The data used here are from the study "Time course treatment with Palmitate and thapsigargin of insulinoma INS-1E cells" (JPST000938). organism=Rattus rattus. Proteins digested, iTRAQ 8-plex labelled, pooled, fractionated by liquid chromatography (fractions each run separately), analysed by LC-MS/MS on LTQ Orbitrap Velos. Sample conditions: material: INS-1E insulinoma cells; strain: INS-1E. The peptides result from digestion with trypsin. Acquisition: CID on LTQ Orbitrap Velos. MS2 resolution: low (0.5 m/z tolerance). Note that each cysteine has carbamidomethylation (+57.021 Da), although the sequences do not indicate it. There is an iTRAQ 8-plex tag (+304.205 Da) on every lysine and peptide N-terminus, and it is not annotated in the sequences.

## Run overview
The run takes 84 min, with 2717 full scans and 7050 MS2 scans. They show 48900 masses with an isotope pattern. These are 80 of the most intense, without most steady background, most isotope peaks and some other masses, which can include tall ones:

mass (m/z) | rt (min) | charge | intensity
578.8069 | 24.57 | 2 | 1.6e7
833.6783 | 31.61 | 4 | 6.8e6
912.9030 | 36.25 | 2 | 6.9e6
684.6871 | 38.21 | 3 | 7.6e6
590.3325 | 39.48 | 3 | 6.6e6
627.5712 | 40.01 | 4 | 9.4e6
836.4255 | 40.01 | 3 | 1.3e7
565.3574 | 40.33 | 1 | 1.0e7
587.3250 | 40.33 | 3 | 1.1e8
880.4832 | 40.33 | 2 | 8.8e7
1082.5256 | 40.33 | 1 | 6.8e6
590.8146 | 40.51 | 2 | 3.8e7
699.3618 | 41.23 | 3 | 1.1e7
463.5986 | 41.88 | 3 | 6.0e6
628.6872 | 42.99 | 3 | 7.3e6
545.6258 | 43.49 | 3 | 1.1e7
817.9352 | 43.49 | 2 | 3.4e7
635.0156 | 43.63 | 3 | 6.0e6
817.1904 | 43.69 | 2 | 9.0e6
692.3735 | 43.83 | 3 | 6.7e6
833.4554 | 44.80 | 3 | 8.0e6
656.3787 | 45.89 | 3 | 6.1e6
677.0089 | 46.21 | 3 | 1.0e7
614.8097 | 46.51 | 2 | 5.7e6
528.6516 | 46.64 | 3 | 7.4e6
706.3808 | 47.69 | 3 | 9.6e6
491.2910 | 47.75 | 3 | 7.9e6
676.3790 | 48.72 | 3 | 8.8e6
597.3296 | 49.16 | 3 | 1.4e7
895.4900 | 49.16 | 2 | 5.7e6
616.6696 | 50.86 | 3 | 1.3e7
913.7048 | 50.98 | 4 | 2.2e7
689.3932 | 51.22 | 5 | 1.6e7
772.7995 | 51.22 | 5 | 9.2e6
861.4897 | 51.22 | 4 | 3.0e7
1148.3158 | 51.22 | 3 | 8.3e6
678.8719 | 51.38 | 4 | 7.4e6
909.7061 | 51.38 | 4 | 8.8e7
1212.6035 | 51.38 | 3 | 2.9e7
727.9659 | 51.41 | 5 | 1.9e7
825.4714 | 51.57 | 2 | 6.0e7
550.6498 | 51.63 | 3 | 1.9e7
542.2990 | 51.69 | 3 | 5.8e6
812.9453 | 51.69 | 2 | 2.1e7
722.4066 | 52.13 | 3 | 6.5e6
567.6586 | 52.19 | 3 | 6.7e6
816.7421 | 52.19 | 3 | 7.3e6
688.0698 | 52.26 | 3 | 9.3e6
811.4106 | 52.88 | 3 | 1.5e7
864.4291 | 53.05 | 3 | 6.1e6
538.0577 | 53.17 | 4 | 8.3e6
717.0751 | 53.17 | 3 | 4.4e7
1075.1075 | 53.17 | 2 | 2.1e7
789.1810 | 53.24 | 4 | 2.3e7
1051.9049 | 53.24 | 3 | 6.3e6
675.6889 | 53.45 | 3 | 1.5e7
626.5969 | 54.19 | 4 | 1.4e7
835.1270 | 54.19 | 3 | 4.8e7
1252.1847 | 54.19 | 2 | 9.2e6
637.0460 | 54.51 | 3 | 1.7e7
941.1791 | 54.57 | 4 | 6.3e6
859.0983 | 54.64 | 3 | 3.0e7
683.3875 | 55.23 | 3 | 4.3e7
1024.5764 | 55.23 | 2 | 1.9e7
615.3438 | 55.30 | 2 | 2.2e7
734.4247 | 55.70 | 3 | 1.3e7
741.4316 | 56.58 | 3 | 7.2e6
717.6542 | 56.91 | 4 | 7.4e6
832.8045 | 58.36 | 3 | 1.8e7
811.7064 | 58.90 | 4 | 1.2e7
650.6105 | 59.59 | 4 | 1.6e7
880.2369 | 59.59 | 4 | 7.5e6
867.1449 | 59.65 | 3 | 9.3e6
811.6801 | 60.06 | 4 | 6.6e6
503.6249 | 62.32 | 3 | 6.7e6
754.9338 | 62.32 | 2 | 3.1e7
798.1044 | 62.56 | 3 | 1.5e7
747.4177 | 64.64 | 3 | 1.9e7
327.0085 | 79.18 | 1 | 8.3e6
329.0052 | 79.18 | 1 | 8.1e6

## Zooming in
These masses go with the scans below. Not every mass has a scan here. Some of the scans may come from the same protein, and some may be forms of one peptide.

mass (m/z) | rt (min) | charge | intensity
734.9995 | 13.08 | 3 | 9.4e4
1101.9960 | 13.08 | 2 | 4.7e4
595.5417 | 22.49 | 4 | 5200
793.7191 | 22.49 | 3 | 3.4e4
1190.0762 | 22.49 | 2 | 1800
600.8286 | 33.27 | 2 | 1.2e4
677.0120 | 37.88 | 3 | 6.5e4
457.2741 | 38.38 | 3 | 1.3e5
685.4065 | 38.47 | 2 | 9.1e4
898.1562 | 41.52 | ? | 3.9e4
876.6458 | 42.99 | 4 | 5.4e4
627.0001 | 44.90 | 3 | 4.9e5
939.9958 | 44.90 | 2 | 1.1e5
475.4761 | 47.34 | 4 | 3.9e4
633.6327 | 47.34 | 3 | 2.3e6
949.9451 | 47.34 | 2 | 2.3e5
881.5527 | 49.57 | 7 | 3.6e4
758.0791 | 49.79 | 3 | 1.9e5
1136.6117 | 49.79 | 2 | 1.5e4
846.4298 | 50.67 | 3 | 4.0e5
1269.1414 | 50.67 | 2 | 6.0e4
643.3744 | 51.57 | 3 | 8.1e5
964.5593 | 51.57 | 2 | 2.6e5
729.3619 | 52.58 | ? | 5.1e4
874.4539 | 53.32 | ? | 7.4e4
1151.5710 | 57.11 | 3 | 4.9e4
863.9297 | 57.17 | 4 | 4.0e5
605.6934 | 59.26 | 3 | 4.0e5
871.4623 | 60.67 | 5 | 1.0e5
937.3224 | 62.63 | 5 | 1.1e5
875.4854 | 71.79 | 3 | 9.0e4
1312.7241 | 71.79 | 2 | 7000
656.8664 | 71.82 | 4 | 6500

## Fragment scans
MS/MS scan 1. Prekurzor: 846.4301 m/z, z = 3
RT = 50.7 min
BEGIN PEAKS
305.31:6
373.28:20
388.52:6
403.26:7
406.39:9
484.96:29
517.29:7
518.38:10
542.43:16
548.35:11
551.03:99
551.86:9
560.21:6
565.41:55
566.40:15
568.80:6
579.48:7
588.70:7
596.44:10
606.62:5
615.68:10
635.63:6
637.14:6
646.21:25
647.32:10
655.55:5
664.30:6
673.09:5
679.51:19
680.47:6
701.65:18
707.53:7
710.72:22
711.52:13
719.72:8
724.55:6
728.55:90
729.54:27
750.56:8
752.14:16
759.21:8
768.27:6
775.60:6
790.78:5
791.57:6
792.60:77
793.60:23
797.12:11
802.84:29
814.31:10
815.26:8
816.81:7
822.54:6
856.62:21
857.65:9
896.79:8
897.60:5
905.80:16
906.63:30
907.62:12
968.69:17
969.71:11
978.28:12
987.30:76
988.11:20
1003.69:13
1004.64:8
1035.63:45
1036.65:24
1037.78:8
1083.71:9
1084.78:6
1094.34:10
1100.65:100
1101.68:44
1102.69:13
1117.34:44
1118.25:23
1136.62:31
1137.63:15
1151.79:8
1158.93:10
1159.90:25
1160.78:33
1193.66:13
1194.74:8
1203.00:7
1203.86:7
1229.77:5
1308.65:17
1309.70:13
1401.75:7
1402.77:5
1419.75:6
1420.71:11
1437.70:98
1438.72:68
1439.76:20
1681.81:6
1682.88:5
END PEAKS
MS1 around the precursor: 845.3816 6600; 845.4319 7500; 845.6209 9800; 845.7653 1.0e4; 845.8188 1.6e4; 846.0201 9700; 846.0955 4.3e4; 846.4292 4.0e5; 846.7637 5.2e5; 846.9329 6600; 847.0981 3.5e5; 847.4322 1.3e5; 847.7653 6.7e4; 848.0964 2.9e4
Identified fragments: 565.41: y2, 728.55: y3, 856.62: y4, 1003.69: y5, 1100.65: y6, 551.03: y6²⁺, 1229.77: y7, 615.68: y7²⁺, 673.09: y8²⁺, 1401.75: y9, 701.65: y9²⁺, 752.14: y10²⁺, 816.81: y11²⁺, 406.39: b1, 679.51: b3, 792.60: b4, 906.63: b5, 1035.63: b6, 1136.62: b7, 1193.66: b8, 1308.65: b9, 1437.70: b10, 719.72: b10²⁺, 1681.81: b12, 905.80: b13²⁺, 987.30: b14²⁺, 1083.71: y6-NH3, 1419.75: b10-H2O, 548.35: b2-H2O or y2-NH3, 680.47: b3 iso1, 729.54: y3 iso1, 793.60: b4 iso1, 857.65: y4 iso1, 907.62: b5 iso1, 1004.64: y5 iso1, 1036.65: b6 iso1, 1084.78: y6-NH3 iso1, 1101.68: y6 iso1, 1137.63: b7 iso1, 1194.74: b8 iso1, 1309.70: b9 iso1, 1402.77: y9 iso1, 1438.72: b10 iso1, 1682.88: b12 iso1
First choice: TCLLNETGDEPFQYKN [almost certain, 99%]

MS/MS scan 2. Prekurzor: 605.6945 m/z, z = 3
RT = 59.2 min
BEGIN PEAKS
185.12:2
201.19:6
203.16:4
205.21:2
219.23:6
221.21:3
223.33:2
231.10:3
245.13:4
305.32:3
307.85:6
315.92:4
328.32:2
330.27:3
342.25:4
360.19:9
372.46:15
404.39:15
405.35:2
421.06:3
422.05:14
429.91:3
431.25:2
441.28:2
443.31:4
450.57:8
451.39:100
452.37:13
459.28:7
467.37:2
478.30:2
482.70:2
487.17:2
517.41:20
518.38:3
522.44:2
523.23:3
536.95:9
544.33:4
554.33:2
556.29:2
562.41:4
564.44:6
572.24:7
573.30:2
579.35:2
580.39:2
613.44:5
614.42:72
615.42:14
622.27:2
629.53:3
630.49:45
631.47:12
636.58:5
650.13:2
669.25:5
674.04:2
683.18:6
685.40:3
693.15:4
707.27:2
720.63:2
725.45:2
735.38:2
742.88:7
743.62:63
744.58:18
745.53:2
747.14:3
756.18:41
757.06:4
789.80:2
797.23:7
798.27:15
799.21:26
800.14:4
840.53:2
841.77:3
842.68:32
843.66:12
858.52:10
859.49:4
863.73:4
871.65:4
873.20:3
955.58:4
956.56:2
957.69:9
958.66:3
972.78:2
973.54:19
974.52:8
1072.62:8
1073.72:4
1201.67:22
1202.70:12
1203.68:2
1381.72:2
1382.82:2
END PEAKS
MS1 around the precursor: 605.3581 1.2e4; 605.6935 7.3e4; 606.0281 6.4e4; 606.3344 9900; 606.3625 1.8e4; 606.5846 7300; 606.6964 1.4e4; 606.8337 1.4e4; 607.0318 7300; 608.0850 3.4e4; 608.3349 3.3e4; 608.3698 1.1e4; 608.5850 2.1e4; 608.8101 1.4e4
Identified fragments: 451.39: y1, 614.42: y2, 307.85: y2²⁺, 858.52: y4, 429.91: y4²⁺, 973.54: y5, 404.39: b1, 517.41: b2, 630.49: b3, 743.62: b4, 842.68: b5, 422.05: b5²⁺, 957.69: b6, 1201.67: b8, 840.53: y4-H2O, 372.46: y3²⁺ or b4²⁺, 536.95: y6²⁺ or b7²⁺, 405.35: b1 iso1, 452.37: y1 iso1, 518.38: b2 iso1, 615.42: y2 iso1, 631.47: b3 iso1, 744.58: b4 iso1, 843.66: b5 iso1, 859.49: y4 iso1, 958.66: b6 iso1, 974.52: y5 iso1, 1202.70: b8 iso1
First choice: VLLLVDDEYK [almost certain, 99%]

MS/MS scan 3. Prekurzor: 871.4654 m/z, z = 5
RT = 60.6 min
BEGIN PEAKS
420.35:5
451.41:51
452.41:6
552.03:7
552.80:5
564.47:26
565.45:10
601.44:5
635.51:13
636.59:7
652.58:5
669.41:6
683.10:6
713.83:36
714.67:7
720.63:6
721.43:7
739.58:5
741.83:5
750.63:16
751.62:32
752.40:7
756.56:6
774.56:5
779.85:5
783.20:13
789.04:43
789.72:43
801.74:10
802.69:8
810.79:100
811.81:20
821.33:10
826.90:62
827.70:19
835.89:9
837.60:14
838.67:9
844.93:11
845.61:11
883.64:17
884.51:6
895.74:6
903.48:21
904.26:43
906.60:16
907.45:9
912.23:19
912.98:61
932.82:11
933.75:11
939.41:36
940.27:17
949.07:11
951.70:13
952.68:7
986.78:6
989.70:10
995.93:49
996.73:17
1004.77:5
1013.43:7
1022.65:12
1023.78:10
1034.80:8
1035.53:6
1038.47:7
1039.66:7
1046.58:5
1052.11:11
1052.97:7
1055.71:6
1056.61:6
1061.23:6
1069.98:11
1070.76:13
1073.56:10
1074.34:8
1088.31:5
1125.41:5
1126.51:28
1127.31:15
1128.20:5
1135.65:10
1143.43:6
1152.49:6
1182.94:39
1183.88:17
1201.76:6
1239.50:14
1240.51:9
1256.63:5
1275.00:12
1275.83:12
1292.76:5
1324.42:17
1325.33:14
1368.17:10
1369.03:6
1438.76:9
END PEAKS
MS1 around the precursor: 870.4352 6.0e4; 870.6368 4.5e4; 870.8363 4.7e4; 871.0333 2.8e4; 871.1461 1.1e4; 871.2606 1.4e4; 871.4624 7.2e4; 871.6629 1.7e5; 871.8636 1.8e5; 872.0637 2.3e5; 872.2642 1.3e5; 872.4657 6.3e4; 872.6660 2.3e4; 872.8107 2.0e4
Identified fragments: 451.41: y1, 564.47: y2, 635.51: y3, 750.63: y4, 837.60: y5, 951.70: y6, 1022.65: y7, 1135.65: y8, 810.79: y13²⁺, 903.48: y15²⁺, 939.41: y16²⁺, 995.93: y17²⁺, 420.35: b1, 1201.76: b7, 932.82: b10²⁺, 989.70: b11²⁺, 1182.94: b14²⁺, 1239.50: b15²⁺, 1275.00: b16²⁺, 1324.42: b17²⁺, 1368.17: b18²⁺, 452.41: y1 iso1, 565.45: y2 iso1, 636.59: y3 iso1, 838.67: y5 iso1, 952.68: y6 iso1, 1023.78: y7 iso1
First choice: DM(ox)LM(ox)QFVTKENCLILAVSPANSDLANSDALK [almost certain, 99%]

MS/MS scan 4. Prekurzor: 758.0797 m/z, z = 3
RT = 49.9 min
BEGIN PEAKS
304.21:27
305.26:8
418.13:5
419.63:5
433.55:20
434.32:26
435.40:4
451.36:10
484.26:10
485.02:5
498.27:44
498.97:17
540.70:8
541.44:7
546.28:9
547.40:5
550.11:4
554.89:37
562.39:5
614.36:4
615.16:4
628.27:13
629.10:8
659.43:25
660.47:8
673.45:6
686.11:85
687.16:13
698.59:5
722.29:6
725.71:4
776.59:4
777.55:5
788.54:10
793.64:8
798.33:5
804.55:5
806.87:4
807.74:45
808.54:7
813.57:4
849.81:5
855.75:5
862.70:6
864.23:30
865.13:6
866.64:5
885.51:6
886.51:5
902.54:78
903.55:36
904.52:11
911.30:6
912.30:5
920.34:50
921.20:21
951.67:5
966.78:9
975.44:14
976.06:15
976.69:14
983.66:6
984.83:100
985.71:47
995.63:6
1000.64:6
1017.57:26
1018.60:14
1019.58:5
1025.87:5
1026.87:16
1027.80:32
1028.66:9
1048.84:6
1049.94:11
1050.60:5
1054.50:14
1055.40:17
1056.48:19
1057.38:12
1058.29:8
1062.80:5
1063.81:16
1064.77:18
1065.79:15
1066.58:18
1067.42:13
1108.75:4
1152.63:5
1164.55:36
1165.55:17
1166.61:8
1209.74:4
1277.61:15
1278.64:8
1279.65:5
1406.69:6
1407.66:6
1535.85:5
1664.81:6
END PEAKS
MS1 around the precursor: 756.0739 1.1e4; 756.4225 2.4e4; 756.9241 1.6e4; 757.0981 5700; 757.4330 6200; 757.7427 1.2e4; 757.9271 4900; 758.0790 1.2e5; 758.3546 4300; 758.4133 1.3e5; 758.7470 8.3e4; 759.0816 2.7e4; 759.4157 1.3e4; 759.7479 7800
Identified fragments: 304.21: y2, 546.28: y4, 659.43: y5, 788.54: y6, 902.54: y7, 1017.57: y8, 1164.55: y9, 1277.61: y10, 1406.69: y11, 920.34: y12²⁺, 434.32: b1, 866.64: b2, 995.63: b3, 498.27: b3²⁺, 1108.75: b4, 554.89: b4²⁺, 686.11: b6²⁺, 807.74: b8²⁺, 864.23: b9²⁺, 984.83: b11²⁺, 1049.94: b12²⁺, 885.51: y7-NH3, 976.06: b11-H2O²⁺, 435.40: b1 iso1, 547.40: y4 iso1, 660.47: y5 iso1, 903.55: y7 iso1, 1018.60: y8 iso1, 1165.55: y9 iso1, 1278.64: y10 iso1
First choice: EKEIFDNELLEER [almost certain, 99%]

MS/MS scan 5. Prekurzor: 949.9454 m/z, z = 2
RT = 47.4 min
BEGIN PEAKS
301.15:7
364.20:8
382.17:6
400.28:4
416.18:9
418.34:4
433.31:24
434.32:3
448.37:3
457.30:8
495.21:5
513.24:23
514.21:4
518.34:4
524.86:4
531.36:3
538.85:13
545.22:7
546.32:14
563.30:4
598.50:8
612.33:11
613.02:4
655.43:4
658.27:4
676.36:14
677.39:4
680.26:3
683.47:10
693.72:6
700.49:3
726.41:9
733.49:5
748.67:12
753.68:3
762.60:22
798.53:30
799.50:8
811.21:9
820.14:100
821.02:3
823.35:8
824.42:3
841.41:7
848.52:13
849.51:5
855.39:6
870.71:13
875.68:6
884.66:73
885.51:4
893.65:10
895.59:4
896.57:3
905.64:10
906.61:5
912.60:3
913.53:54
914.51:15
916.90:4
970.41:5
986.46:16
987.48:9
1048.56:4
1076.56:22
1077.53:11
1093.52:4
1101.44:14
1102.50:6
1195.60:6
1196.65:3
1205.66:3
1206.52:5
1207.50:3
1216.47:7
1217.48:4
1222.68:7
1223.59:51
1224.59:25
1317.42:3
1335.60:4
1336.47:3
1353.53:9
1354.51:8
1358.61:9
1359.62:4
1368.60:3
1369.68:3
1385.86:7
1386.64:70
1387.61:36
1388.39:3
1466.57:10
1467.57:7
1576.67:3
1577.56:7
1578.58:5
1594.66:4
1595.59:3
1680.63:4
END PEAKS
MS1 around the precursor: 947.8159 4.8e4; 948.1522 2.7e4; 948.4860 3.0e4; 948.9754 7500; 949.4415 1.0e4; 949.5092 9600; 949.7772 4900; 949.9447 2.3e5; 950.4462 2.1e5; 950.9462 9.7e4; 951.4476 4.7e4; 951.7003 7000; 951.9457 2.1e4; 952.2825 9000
Identified fragments: 513.24: y4, 676.36: y5, 823.35: y6, 986.46: y7, 1101.44: y8, 1216.47: y9, 1353.53: y10, 1466.57: y11, 433.31: b1, 546.32: b2, 683.47: b3, 798.53: b4, 913.53: b5, 1076.56: b6, 538.85: b6²⁺, 1223.59: b7, 612.33: b7²⁺, 1386.64: b8, 762.60: b9²⁺, 820.14: b10²⁺, 884.66: b11²⁺, 495.21: y4-H2O, 658.27: y5-H2O, 1335.60: y10-H2O, 895.59: b5-H2O, 1205.66: b7-H2O, 1206.52: b7-NH3, 1368.60: b8-H2O, 1369.68: b8-NH3, 518.34: a2, 655.43: a3, 1048.56: a6, 1195.60: a7, 434.32: b1 iso1, 514.21: y4 iso1, 799.50: b4 iso1, 824.42: y6 iso1, 914.51: b5 iso1, 987.48: y7 iso1, 1077.53: b6 iso1, 1102.50: y8 iso1, 1207.50: b7-NH3 iso1, 1217.48: y9 iso1, 1224.59: b7 iso1, 1336.47: y10-H2O iso1, 1354.51: y10 iso1, 1387.61: b8 iso1, 1467.57: y11 iso1
First choice: QLHDDYFYHDEL [almost certain, 99%]

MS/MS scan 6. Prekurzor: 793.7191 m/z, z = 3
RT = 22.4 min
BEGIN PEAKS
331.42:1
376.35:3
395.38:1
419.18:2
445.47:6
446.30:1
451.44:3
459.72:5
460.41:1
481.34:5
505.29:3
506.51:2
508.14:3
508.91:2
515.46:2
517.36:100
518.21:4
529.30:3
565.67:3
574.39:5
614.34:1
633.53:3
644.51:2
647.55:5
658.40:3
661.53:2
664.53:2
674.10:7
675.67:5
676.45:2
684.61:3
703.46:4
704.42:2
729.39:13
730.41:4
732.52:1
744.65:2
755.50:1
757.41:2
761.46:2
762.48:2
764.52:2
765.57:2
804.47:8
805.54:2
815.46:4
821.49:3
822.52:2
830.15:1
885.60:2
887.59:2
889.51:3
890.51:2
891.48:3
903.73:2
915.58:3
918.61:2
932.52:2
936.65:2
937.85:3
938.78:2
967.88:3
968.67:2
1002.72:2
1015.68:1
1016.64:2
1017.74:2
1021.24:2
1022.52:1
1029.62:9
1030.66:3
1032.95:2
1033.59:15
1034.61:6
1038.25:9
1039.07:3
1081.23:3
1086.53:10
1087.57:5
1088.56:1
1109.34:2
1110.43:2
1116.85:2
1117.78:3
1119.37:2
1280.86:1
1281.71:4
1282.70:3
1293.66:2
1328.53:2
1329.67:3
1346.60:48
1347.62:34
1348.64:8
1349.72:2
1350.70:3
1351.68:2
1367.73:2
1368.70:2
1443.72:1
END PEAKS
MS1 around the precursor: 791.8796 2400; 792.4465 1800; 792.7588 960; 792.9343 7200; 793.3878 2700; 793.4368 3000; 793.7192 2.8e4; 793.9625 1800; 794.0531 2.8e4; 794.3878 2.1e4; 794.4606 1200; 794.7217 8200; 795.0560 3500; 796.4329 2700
Identified fragments: 445.47: y4, 574.39: y5, 703.46: y6, 804.47: y7, 1029.62: y9, 515.46: y9²⁺, 1086.53: y10, 1346.60: y12, 674.10: y12²⁺, 376.35: b1, 505.29: b2, 661.53: b3, 1033.59: b6, 517.36: b6²⁺, 647.55: b8²⁺, 1350.70: b9, 903.73: b13²⁺, 1329.67: y12-NH3, 1016.64: b6-NH3, 633.53: a3, 446.30: y4 iso1, 805.54: y7 iso1, 1030.66: y9 iso1, 1034.61: b6 iso1, 1087.57: y10 iso1, 1347.62: y12 iso1, 1351.68: b9 iso1
First choice: AERQEDPYGPQTEEVNGR [almost certain, 99%]

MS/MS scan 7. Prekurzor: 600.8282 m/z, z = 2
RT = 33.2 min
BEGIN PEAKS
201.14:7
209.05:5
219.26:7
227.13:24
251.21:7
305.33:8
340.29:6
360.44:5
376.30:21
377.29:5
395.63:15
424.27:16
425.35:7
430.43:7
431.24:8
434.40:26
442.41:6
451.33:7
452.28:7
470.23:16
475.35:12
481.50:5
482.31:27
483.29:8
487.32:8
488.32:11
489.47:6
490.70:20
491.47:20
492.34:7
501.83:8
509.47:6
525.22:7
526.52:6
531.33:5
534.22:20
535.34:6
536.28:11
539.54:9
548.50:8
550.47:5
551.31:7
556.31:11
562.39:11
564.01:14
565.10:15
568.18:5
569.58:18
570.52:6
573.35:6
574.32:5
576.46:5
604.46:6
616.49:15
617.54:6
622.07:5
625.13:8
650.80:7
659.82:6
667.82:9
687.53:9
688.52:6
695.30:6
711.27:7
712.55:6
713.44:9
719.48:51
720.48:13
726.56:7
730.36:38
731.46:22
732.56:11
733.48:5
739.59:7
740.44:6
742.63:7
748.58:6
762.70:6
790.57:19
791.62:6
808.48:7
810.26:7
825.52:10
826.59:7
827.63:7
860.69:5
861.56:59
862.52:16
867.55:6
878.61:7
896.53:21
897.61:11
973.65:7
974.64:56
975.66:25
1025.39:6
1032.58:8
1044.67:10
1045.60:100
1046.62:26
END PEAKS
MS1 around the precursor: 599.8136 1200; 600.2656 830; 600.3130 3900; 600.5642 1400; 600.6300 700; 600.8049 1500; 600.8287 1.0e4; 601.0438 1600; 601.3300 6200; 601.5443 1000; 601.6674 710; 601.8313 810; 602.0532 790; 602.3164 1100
Identified fragments: 227.13: y2, 340.29: y3, 482.31: y5, 825.52: y8, 376.30: b1, 475.35: b2, 604.46: b3, 719.48: b4, 790.57: b5, 861.56: b6, 974.64: b7, 1045.60: b8, 576.46: a3, 377.29: b1 iso1, 483.29: y5 iso1, 720.48: b4 iso1, 791.62: b5 iso1, 826.59: y8 iso1, 862.52: b6 iso1, 975.66: b7 iso1, 1046.62: b8 iso1
First choice: AVEDAALAH [almost certain, 99%]

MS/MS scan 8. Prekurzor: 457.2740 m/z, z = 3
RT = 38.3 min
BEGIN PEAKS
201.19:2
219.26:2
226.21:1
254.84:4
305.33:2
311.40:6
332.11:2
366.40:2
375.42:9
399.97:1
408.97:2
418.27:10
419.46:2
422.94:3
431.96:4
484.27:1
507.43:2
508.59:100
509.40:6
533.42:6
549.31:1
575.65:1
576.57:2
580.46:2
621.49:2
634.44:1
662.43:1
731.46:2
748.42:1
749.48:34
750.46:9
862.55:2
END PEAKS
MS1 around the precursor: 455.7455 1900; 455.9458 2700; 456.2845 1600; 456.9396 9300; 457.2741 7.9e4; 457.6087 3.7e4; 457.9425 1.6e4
Identified fragments: 508.59: y2, 254.84: y2²⁺, 621.49: y3, 311.40: y3²⁺, 418.27: b1, 533.42: b2, 749.48: b4, 375.42: b4²⁺, 862.55: b5, 431.96: b5²⁺, 422.94: b5-H2O²⁺, 419.46: b1 iso1, 509.40: y2 iso1, 750.46: b4 iso1
First choice: IDTDLGK [almost certain, 99%]

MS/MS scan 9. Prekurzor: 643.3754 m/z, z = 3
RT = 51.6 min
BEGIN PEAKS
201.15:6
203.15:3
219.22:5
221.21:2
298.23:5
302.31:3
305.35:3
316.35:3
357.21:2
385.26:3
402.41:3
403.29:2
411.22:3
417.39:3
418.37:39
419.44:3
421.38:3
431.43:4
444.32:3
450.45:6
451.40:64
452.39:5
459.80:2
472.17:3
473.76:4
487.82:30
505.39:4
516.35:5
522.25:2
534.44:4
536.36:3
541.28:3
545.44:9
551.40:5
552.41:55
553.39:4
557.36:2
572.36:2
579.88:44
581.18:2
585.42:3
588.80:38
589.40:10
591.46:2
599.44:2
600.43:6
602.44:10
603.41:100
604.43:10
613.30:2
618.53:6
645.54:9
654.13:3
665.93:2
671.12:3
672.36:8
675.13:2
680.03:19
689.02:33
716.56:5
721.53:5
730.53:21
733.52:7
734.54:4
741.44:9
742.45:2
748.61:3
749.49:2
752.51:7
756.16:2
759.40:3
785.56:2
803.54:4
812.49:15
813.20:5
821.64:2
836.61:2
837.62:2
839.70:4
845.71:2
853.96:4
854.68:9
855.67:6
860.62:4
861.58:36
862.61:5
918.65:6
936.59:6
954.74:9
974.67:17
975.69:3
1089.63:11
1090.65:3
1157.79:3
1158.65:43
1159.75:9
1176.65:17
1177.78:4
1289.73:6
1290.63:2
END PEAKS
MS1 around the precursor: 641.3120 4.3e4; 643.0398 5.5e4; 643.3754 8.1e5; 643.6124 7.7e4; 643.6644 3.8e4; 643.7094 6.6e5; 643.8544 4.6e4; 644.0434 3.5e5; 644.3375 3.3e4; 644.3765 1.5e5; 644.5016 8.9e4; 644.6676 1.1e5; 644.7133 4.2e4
Identified fragments: 451.40: y1, 552.41: y2, 752.51: y4, 839.70: y5, 954.74: y6, 756.16: y11²⁺, 418.37: b1, 505.39: b2, 618.53: b3, 733.52: b4, 861.58: b5, 974.67: b6, 487.82: b6²⁺, 1089.63: b7, 545.44: b7²⁺, 1176.65: b8, 588.80: b8²⁺, 1289.73: b9, 645.54: b9²⁺, 689.02: b10²⁺, 600.43: b3-H2O, 579.88: b8-H2O²⁺, 680.03: b10-H2O²⁺, 730.53: b11-H2O²⁺, 419.44: b1 iso1, 452.39: y1 iso1, 553.39: y2 iso1, 862.61: b5 iso1, 975.69: b6 iso1, 1090.65: b7 iso1, 1290.63: b9 iso1
First choice: ISLDQIDSLSTK [almost certain, 99%]

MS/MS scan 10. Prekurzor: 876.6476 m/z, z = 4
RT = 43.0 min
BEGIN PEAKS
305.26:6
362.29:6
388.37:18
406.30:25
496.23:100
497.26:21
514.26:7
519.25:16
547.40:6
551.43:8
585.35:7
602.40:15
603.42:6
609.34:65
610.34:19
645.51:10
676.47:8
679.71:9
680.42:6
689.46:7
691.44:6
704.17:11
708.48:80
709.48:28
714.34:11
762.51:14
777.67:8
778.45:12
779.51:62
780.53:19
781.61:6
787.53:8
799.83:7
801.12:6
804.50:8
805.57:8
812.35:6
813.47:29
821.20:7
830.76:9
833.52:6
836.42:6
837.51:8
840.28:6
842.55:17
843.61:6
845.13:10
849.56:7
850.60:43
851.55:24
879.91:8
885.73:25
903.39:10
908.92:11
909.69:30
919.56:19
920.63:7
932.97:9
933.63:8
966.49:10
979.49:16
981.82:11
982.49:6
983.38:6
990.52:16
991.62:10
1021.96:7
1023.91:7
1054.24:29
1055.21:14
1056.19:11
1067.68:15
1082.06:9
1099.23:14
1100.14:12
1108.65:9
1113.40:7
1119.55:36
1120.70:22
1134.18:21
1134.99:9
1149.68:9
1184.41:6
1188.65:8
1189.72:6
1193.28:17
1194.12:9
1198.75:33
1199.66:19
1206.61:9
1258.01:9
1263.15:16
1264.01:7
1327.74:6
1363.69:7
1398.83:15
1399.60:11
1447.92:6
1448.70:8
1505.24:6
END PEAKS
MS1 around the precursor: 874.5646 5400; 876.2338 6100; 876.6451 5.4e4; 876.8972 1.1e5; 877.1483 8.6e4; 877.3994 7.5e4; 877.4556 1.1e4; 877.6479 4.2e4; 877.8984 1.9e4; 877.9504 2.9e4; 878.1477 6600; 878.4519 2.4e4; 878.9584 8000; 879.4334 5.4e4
Identified fragments: 496.23: y4, 609.34: y5, 305.26: y5²⁺, 708.48: y6, 779.51: y7, 850.60: y8, 979.49: y9, 1108.65: y10, 777.67: y13²⁺, 704.17: y17³⁺, 1099.23: y18²⁺, 1149.68: y19²⁺, 1193.28: y20²⁺, 406.30: b1, 602.40: b3, 689.46: b4, 804.50: b5, 919.56: b6, 990.52: b7, 1119.55: b8, 1206.61: b9, 1054.24: b16²⁺, 1134.18: b17²⁺, 1198.75: b18²⁺, 1263.15: b19²⁺, 1327.74: b20²⁺, 1398.83: b22²⁺, 691.44: y6-NH3, 762.51: y7-NH3, 833.52: y8-NH3, 1188.65: b9-H2O, 497.26: y4 iso1, 603.42: b3 iso1, 610.34: y5 iso1, 709.48: y6 iso1, 780.53: y7 iso1, 851.55: y8 iso1, 920.63: b6 iso1, 991.62: b7 iso1, 1120.70: b8 iso1, 1189.72: b9-H2O iso1
First choice: TPVSDDAESTSM(ox)FDM(ox)RCEEEAAVLPHSR [almost certain, 99%]

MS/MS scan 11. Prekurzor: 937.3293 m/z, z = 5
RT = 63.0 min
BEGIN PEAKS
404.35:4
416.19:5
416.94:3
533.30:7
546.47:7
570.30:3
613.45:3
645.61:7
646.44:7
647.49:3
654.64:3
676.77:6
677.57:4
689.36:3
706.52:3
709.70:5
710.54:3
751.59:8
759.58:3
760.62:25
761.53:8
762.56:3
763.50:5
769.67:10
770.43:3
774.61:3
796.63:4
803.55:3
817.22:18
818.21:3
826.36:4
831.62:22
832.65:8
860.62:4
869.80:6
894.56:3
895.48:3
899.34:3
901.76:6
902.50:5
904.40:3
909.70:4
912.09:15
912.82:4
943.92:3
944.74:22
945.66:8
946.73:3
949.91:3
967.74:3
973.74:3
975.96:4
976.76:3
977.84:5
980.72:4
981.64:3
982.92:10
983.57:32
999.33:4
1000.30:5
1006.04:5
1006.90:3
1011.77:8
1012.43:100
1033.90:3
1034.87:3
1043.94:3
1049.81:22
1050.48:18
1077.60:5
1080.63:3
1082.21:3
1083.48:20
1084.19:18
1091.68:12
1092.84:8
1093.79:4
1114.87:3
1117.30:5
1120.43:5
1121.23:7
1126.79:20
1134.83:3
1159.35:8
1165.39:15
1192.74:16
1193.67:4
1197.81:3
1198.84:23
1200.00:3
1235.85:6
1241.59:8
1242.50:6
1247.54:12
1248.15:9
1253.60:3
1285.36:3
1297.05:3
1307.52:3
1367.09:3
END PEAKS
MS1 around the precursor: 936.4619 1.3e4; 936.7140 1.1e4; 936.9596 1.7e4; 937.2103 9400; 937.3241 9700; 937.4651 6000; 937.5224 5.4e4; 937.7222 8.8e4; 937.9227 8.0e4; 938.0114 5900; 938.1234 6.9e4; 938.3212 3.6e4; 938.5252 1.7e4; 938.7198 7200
Identified fragments: 894.56: y5, 983.57: y23³⁺, 944.74: b7, 760.62: b12²⁺, 1159.35: b29³⁺, 1192.74: y29³⁺ or b30³⁺, 945.66: b7 iso1
First choice: SSPPPSSYPSVENTGGAVAGLPLTDLSRKTLVAFPQK with an M+1 precursor [less likely, 35%] / none of these [more likely than not, 65%]

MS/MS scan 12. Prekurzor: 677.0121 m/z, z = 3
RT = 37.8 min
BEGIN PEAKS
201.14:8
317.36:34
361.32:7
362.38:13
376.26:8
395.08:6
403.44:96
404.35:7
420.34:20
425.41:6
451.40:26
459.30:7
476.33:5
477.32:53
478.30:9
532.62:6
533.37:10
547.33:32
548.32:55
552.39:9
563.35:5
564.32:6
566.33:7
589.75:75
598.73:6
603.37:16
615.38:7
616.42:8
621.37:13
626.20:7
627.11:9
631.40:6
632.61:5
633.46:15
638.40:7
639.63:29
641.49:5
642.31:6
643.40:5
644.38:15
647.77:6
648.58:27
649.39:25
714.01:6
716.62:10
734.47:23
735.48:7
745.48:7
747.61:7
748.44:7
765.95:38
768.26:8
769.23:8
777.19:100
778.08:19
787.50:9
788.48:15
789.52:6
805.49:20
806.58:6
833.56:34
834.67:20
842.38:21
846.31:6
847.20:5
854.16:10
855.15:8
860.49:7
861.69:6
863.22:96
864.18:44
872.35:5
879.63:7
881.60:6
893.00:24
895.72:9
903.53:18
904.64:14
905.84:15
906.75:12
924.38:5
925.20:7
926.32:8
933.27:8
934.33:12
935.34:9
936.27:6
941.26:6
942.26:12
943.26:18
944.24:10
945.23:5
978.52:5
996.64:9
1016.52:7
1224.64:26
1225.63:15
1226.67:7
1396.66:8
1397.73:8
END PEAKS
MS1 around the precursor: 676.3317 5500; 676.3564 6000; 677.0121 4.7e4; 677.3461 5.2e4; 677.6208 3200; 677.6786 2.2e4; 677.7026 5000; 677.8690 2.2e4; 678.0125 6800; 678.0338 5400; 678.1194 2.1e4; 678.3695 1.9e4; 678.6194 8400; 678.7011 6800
Identified fragments: 376.26: y3, 633.46: y5, 317.36: y5²⁺, 805.49: y7, 403.44: y7²⁺, 648.58: y11²⁺, 362.38: b1, 621.37: b4, 734.47: b5, 833.56: b6, 996.64: b7, 1224.64: b9, 641.49: b10²⁺, 1396.66: b11, 615.38: y5-H2O, 616.42: y5-NH3, 787.50: y7-H2O, 788.48: y7-NH3, 1016.52: y9-NH3, 603.37: b4-H2O, 978.52: b7-H2O, 477.32: y4 or b2, 777.19: y14²⁺ or b12²⁺, 735.48: b5 iso1, 789.52: y7-NH3 iso1, 806.58: y7 iso1, 1225.63: b9 iso1, 1397.73: b11 iso1
First choice: GDGSIVYLDGDRTNSR [almost certain, 99%]

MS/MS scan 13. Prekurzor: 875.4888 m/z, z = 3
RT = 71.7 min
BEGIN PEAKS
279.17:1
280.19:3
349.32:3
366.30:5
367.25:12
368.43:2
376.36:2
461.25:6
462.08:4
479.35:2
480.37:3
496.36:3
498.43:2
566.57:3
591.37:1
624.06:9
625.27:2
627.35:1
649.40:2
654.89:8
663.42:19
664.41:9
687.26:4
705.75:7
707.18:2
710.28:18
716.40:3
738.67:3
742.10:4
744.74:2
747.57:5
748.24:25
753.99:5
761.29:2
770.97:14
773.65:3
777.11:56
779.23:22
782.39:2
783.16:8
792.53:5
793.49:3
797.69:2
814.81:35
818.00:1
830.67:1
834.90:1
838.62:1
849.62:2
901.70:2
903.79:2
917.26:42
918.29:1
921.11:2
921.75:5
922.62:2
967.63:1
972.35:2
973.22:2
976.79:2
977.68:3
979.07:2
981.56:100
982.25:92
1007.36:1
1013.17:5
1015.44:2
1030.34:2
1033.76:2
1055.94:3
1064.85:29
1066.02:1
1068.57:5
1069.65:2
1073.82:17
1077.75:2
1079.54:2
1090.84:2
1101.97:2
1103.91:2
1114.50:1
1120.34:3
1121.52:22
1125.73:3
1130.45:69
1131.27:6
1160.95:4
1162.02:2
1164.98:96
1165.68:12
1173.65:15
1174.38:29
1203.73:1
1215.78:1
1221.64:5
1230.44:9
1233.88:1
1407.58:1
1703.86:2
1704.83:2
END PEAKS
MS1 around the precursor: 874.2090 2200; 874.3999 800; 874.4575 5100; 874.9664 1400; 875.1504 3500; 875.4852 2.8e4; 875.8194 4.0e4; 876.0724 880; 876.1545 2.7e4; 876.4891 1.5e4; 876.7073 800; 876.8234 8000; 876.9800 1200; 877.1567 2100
Identified fragments: 366.30: y3, 663.42: y6, 792.53: y7, 376.36: b1, 921.75: b3, 624.06: b6²⁺, 779.23: b8²⁺, 917.26: b10²⁺, 981.56: b11²⁺, 1030.34: b12²⁺, 1073.82: b13²⁺, 1130.45: b14²⁺, 1173.65: b15²⁺, 1230.44: b16²⁺, 1064.85: b13-H2O²⁺, 1164.98: b15-H2O²⁺, 1121.52: b14-H2O²⁺ or b14-NH3²⁺, 664.41: y6 iso1, 922.62: b3 iso1
First choice: ALKPIDYFFEEPSISLF [almost certain, 99%]

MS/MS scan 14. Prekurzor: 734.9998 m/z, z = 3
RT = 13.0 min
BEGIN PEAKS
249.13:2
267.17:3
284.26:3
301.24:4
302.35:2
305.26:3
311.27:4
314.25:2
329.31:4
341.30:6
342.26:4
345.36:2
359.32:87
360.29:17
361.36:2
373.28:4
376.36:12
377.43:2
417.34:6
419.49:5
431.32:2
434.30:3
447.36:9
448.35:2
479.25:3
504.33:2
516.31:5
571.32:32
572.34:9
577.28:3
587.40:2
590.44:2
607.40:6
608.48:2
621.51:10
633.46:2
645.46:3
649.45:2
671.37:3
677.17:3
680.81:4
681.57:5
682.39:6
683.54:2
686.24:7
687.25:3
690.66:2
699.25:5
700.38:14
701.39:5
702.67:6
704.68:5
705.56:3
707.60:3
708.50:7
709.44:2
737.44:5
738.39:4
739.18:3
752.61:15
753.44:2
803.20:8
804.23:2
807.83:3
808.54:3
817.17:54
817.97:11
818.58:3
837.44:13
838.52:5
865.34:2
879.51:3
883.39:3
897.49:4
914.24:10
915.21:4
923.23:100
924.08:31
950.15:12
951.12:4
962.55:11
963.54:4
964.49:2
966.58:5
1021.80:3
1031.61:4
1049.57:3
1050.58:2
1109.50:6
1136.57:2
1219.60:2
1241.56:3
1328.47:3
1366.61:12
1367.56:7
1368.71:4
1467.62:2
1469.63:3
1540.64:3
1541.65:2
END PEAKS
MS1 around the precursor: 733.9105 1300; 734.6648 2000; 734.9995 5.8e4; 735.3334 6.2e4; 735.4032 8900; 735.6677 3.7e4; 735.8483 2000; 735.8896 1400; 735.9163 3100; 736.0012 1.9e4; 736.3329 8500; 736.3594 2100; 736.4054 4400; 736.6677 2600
Identified fragments: 359.32: y3, 571.32: y5, 700.38: y6, 837.44: y7, 966.58: y8, 1241.56: y11, 621.51: y11²⁺, 1467.62: y13, 376.36: b1, 447.36: b2, 607.40: b3, 962.55: b6, 1049.57: b7, 1136.57: b8, 1366.61: b10, 752.61: b11²⁺, 817.17: b12²⁺, 923.23: b14²⁺, 341.30: y3-H2O, 682.39: y6-H2O, 1219.60: b9-H2O, 914.24: b14-H2O²⁺ or y16²⁺, 360.29: y3 iso1, 377.43: b1 iso1, 448.35: b2 iso1, 572.34: y5 iso1, 608.48: b3 iso1, 683.54: y6-H2O iso1, 701.39: y6 iso1, 838.52: y7 iso1, 963.54: b6 iso1, 1050.58: b7 iso1, 1367.56: b10 iso1
First choice: AACEPESSTEHEPDPSR [almost certain, 99%]

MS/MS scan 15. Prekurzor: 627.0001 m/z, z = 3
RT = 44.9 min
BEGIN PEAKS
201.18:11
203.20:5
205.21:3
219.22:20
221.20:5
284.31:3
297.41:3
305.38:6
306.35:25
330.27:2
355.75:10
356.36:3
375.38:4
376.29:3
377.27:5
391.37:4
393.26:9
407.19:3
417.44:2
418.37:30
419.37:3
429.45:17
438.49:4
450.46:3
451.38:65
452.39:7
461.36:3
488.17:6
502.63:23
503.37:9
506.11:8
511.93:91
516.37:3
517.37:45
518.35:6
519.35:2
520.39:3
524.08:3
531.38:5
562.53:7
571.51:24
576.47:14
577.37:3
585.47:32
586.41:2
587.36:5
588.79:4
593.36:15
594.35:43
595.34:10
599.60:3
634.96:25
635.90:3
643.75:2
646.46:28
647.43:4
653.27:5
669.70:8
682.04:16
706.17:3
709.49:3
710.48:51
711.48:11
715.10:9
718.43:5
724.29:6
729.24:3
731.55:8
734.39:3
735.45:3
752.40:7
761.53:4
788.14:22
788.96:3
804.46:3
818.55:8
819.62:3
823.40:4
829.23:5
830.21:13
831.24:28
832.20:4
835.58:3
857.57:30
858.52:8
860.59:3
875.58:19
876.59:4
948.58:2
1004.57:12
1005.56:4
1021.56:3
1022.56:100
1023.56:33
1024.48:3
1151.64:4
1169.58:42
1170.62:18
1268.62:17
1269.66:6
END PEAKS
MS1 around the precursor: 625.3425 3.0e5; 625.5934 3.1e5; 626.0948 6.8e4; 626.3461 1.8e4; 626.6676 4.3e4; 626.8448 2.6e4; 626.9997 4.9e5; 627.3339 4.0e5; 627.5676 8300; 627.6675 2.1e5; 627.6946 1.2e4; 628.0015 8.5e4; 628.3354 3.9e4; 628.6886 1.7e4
Identified fragments: 451.38: y1, 306.35: y2²⁺, 710.48: y3, 355.75: y3²⁺, 857.57: y4, 1004.57: y5, 531.38: y6²⁺, 682.04: y9²⁺, 731.55: y10²⁺, 418.37: b1, 517.37: b2, 646.46: b3, 761.53: b4, 818.55: b5, 875.58: b6, 1022.56: b7, 511.93: b7²⁺, 1169.58: b8, 585.47: b8²⁺, 1268.62: b9, 634.96: b9²⁺, 715.10: b10²⁺, 593.36: y2-H2O, 594.35: y2-NH3, 1151.64: b8-H2O, 576.47: b8-H2O²⁺, 429.45: y4²⁺ or b6-H2O²⁺, 502.63: y5²⁺ or b7-H2O²⁺, 419.37: b1 iso1, 452.39: y1 iso1, 518.35: b2 iso1, 595.34: y2-NH3 iso1, 647.43: b3 iso1, 711.48: y3 iso1, 819.62: b5 iso1, 858.52: y4 iso1, 876.59: b6 iso1, 1023.56: b7 iso1, 1170.62: b8 iso1, 1269.66: b9 iso1
First choice: LVEN(deam)GGM(ox)FVCK [almost certain, 98%]

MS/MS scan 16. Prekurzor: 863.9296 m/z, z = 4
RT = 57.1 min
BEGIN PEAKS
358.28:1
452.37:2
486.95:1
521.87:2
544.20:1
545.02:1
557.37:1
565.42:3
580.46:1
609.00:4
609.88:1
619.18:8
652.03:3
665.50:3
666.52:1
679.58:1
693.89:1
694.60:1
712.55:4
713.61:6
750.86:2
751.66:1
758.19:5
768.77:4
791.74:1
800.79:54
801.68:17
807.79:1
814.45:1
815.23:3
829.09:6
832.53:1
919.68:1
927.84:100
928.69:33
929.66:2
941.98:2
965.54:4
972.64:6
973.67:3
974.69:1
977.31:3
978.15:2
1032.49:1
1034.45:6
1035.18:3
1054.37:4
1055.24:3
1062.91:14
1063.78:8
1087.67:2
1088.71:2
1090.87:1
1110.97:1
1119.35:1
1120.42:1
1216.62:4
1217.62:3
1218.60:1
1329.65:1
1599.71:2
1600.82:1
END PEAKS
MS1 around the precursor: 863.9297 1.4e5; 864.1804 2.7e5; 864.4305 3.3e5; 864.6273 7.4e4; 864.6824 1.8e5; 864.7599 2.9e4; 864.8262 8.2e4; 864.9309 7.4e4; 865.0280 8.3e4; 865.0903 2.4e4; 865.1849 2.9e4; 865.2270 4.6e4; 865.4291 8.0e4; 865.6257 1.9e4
Identified fragments: 758.19: y13²⁺, 927.84: y16²⁺, 977.31: y17²⁺, 1034.45: y18²⁺, 1062.91: y19²⁺, 452.37: b1, 565.42: b2, 712.55: b3, 972.64: b5, 1087.67: b6, 1216.62: b7, 800.79: b11²⁺, 973.67: b5 iso1, 1088.71: b6 iso1, 1217.62: b7 iso1
First choice: M(ox)IM(ox)FLDELGNVPELPDTTEHSRTDLSR [almost certain, 99%]

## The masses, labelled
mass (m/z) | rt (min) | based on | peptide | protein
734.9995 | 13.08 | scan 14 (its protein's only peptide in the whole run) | AACEPESSTEHEPDPSR | Gprasp1 (rests on one peptide)
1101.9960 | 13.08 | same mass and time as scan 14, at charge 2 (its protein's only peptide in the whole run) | AACEPESSTEHEPDPSR | Gprasp1 (rests on one peptide)
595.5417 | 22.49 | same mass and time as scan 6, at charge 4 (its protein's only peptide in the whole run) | AERQEDPYGPQTEEVNGR | Nkrf (rests on one peptide)
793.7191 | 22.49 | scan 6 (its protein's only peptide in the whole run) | AERQEDPYGPQTEEVNGR | Nkrf (rests on one peptide)
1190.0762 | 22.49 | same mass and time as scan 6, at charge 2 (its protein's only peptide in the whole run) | AERQEDPYGPQTEEVNGR | Nkrf (rests on one peptide)
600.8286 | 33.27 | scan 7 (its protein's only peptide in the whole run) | AVEDAALAH | Mapkapk2 (rests on one peptide)
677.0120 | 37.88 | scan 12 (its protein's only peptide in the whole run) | GDGSIVYLDGDRTNSR | Vcpip1 (rests on one peptide)
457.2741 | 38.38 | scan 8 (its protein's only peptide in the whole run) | IDTDLGK | Sdhb (rests on one peptide)
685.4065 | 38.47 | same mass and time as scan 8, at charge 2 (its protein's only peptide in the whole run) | IDTDLGK | Sdhb (rests on one peptide)
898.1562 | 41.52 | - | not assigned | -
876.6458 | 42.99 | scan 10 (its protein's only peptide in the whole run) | TPVSDDAESTSM(ox)FDM(ox)RCEEEAAVLPHSR | Limch1 (rests on one peptide)
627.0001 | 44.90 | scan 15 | LVEN(deam)GGM(ox)FVCK | Supt5h
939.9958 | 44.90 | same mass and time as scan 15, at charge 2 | LVEN(deam)GGM(ox)FVCK | Supt5h
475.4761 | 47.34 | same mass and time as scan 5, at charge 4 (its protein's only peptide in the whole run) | QLHDDYFYHDEL | Rcn2 (rests on one peptide)
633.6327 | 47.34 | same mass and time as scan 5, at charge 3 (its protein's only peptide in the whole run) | QLHDDYFYHDEL | Rcn2 (rests on one peptide)
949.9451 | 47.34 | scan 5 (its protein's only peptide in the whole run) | QLHDDYFYHDEL | Rcn2 (rests on one peptide)
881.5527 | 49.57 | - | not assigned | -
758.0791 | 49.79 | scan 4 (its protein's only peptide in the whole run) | EKEIFDNELLEER | Pwwp3a (rests on one peptide)
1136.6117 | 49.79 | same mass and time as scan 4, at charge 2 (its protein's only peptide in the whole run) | EKEIFDNELLEER | Pwwp3a (rests on one peptide)
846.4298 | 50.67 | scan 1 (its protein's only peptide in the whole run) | TCLLNETGDEPFQYKN | Glul (rests on one peptide)
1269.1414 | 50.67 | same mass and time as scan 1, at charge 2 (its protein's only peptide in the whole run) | TCLLNETGDEPFQYKN | Glul (rests on one peptide)
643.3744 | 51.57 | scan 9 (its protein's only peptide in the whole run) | ISLDQIDSLSTK | Prim2 (rests on one peptide)
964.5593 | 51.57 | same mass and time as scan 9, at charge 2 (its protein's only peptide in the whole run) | ISLDQIDSLSTK | Prim2 (rests on one peptide)
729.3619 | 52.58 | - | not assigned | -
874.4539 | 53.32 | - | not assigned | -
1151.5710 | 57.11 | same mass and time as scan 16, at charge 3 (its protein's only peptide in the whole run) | M(ox)IM(ox)FLDELGNVPELPDTTEHSRTDLSR | Rasa1 (rests on one peptide)
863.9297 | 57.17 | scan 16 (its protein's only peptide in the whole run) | M(ox)IM(ox)FLDELGNVPELPDTTEHSRTDLSR | Rasa1 (rests on one peptide)
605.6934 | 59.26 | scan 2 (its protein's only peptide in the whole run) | VLLLVDDEYK | Emc1 (rests on one peptide)
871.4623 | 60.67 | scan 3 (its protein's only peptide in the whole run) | DM(ox)LM(ox)QFVTKENCLILAVSPANSDLANSDALK | Dnm1 (rests on one peptide)
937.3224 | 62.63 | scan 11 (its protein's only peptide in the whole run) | SSPPPSSYPSVENTGGAVAGLPLTDLSRKTLVAFPQK with an M+1 precursor (only a guess) | Ndufv3, if the peptide is right (rests on one peptide)
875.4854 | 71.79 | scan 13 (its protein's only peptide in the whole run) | ALKPIDYFFEEPSISLF | Crybg3 (rests on one peptide)
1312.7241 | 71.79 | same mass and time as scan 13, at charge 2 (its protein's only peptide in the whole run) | ALKPIDYFFEEPSISLF | Crybg3 (rests on one peptide)
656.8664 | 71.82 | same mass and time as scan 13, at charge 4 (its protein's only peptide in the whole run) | ALKPIDYFFEEPSISLF | Crybg3 (rests on one peptide)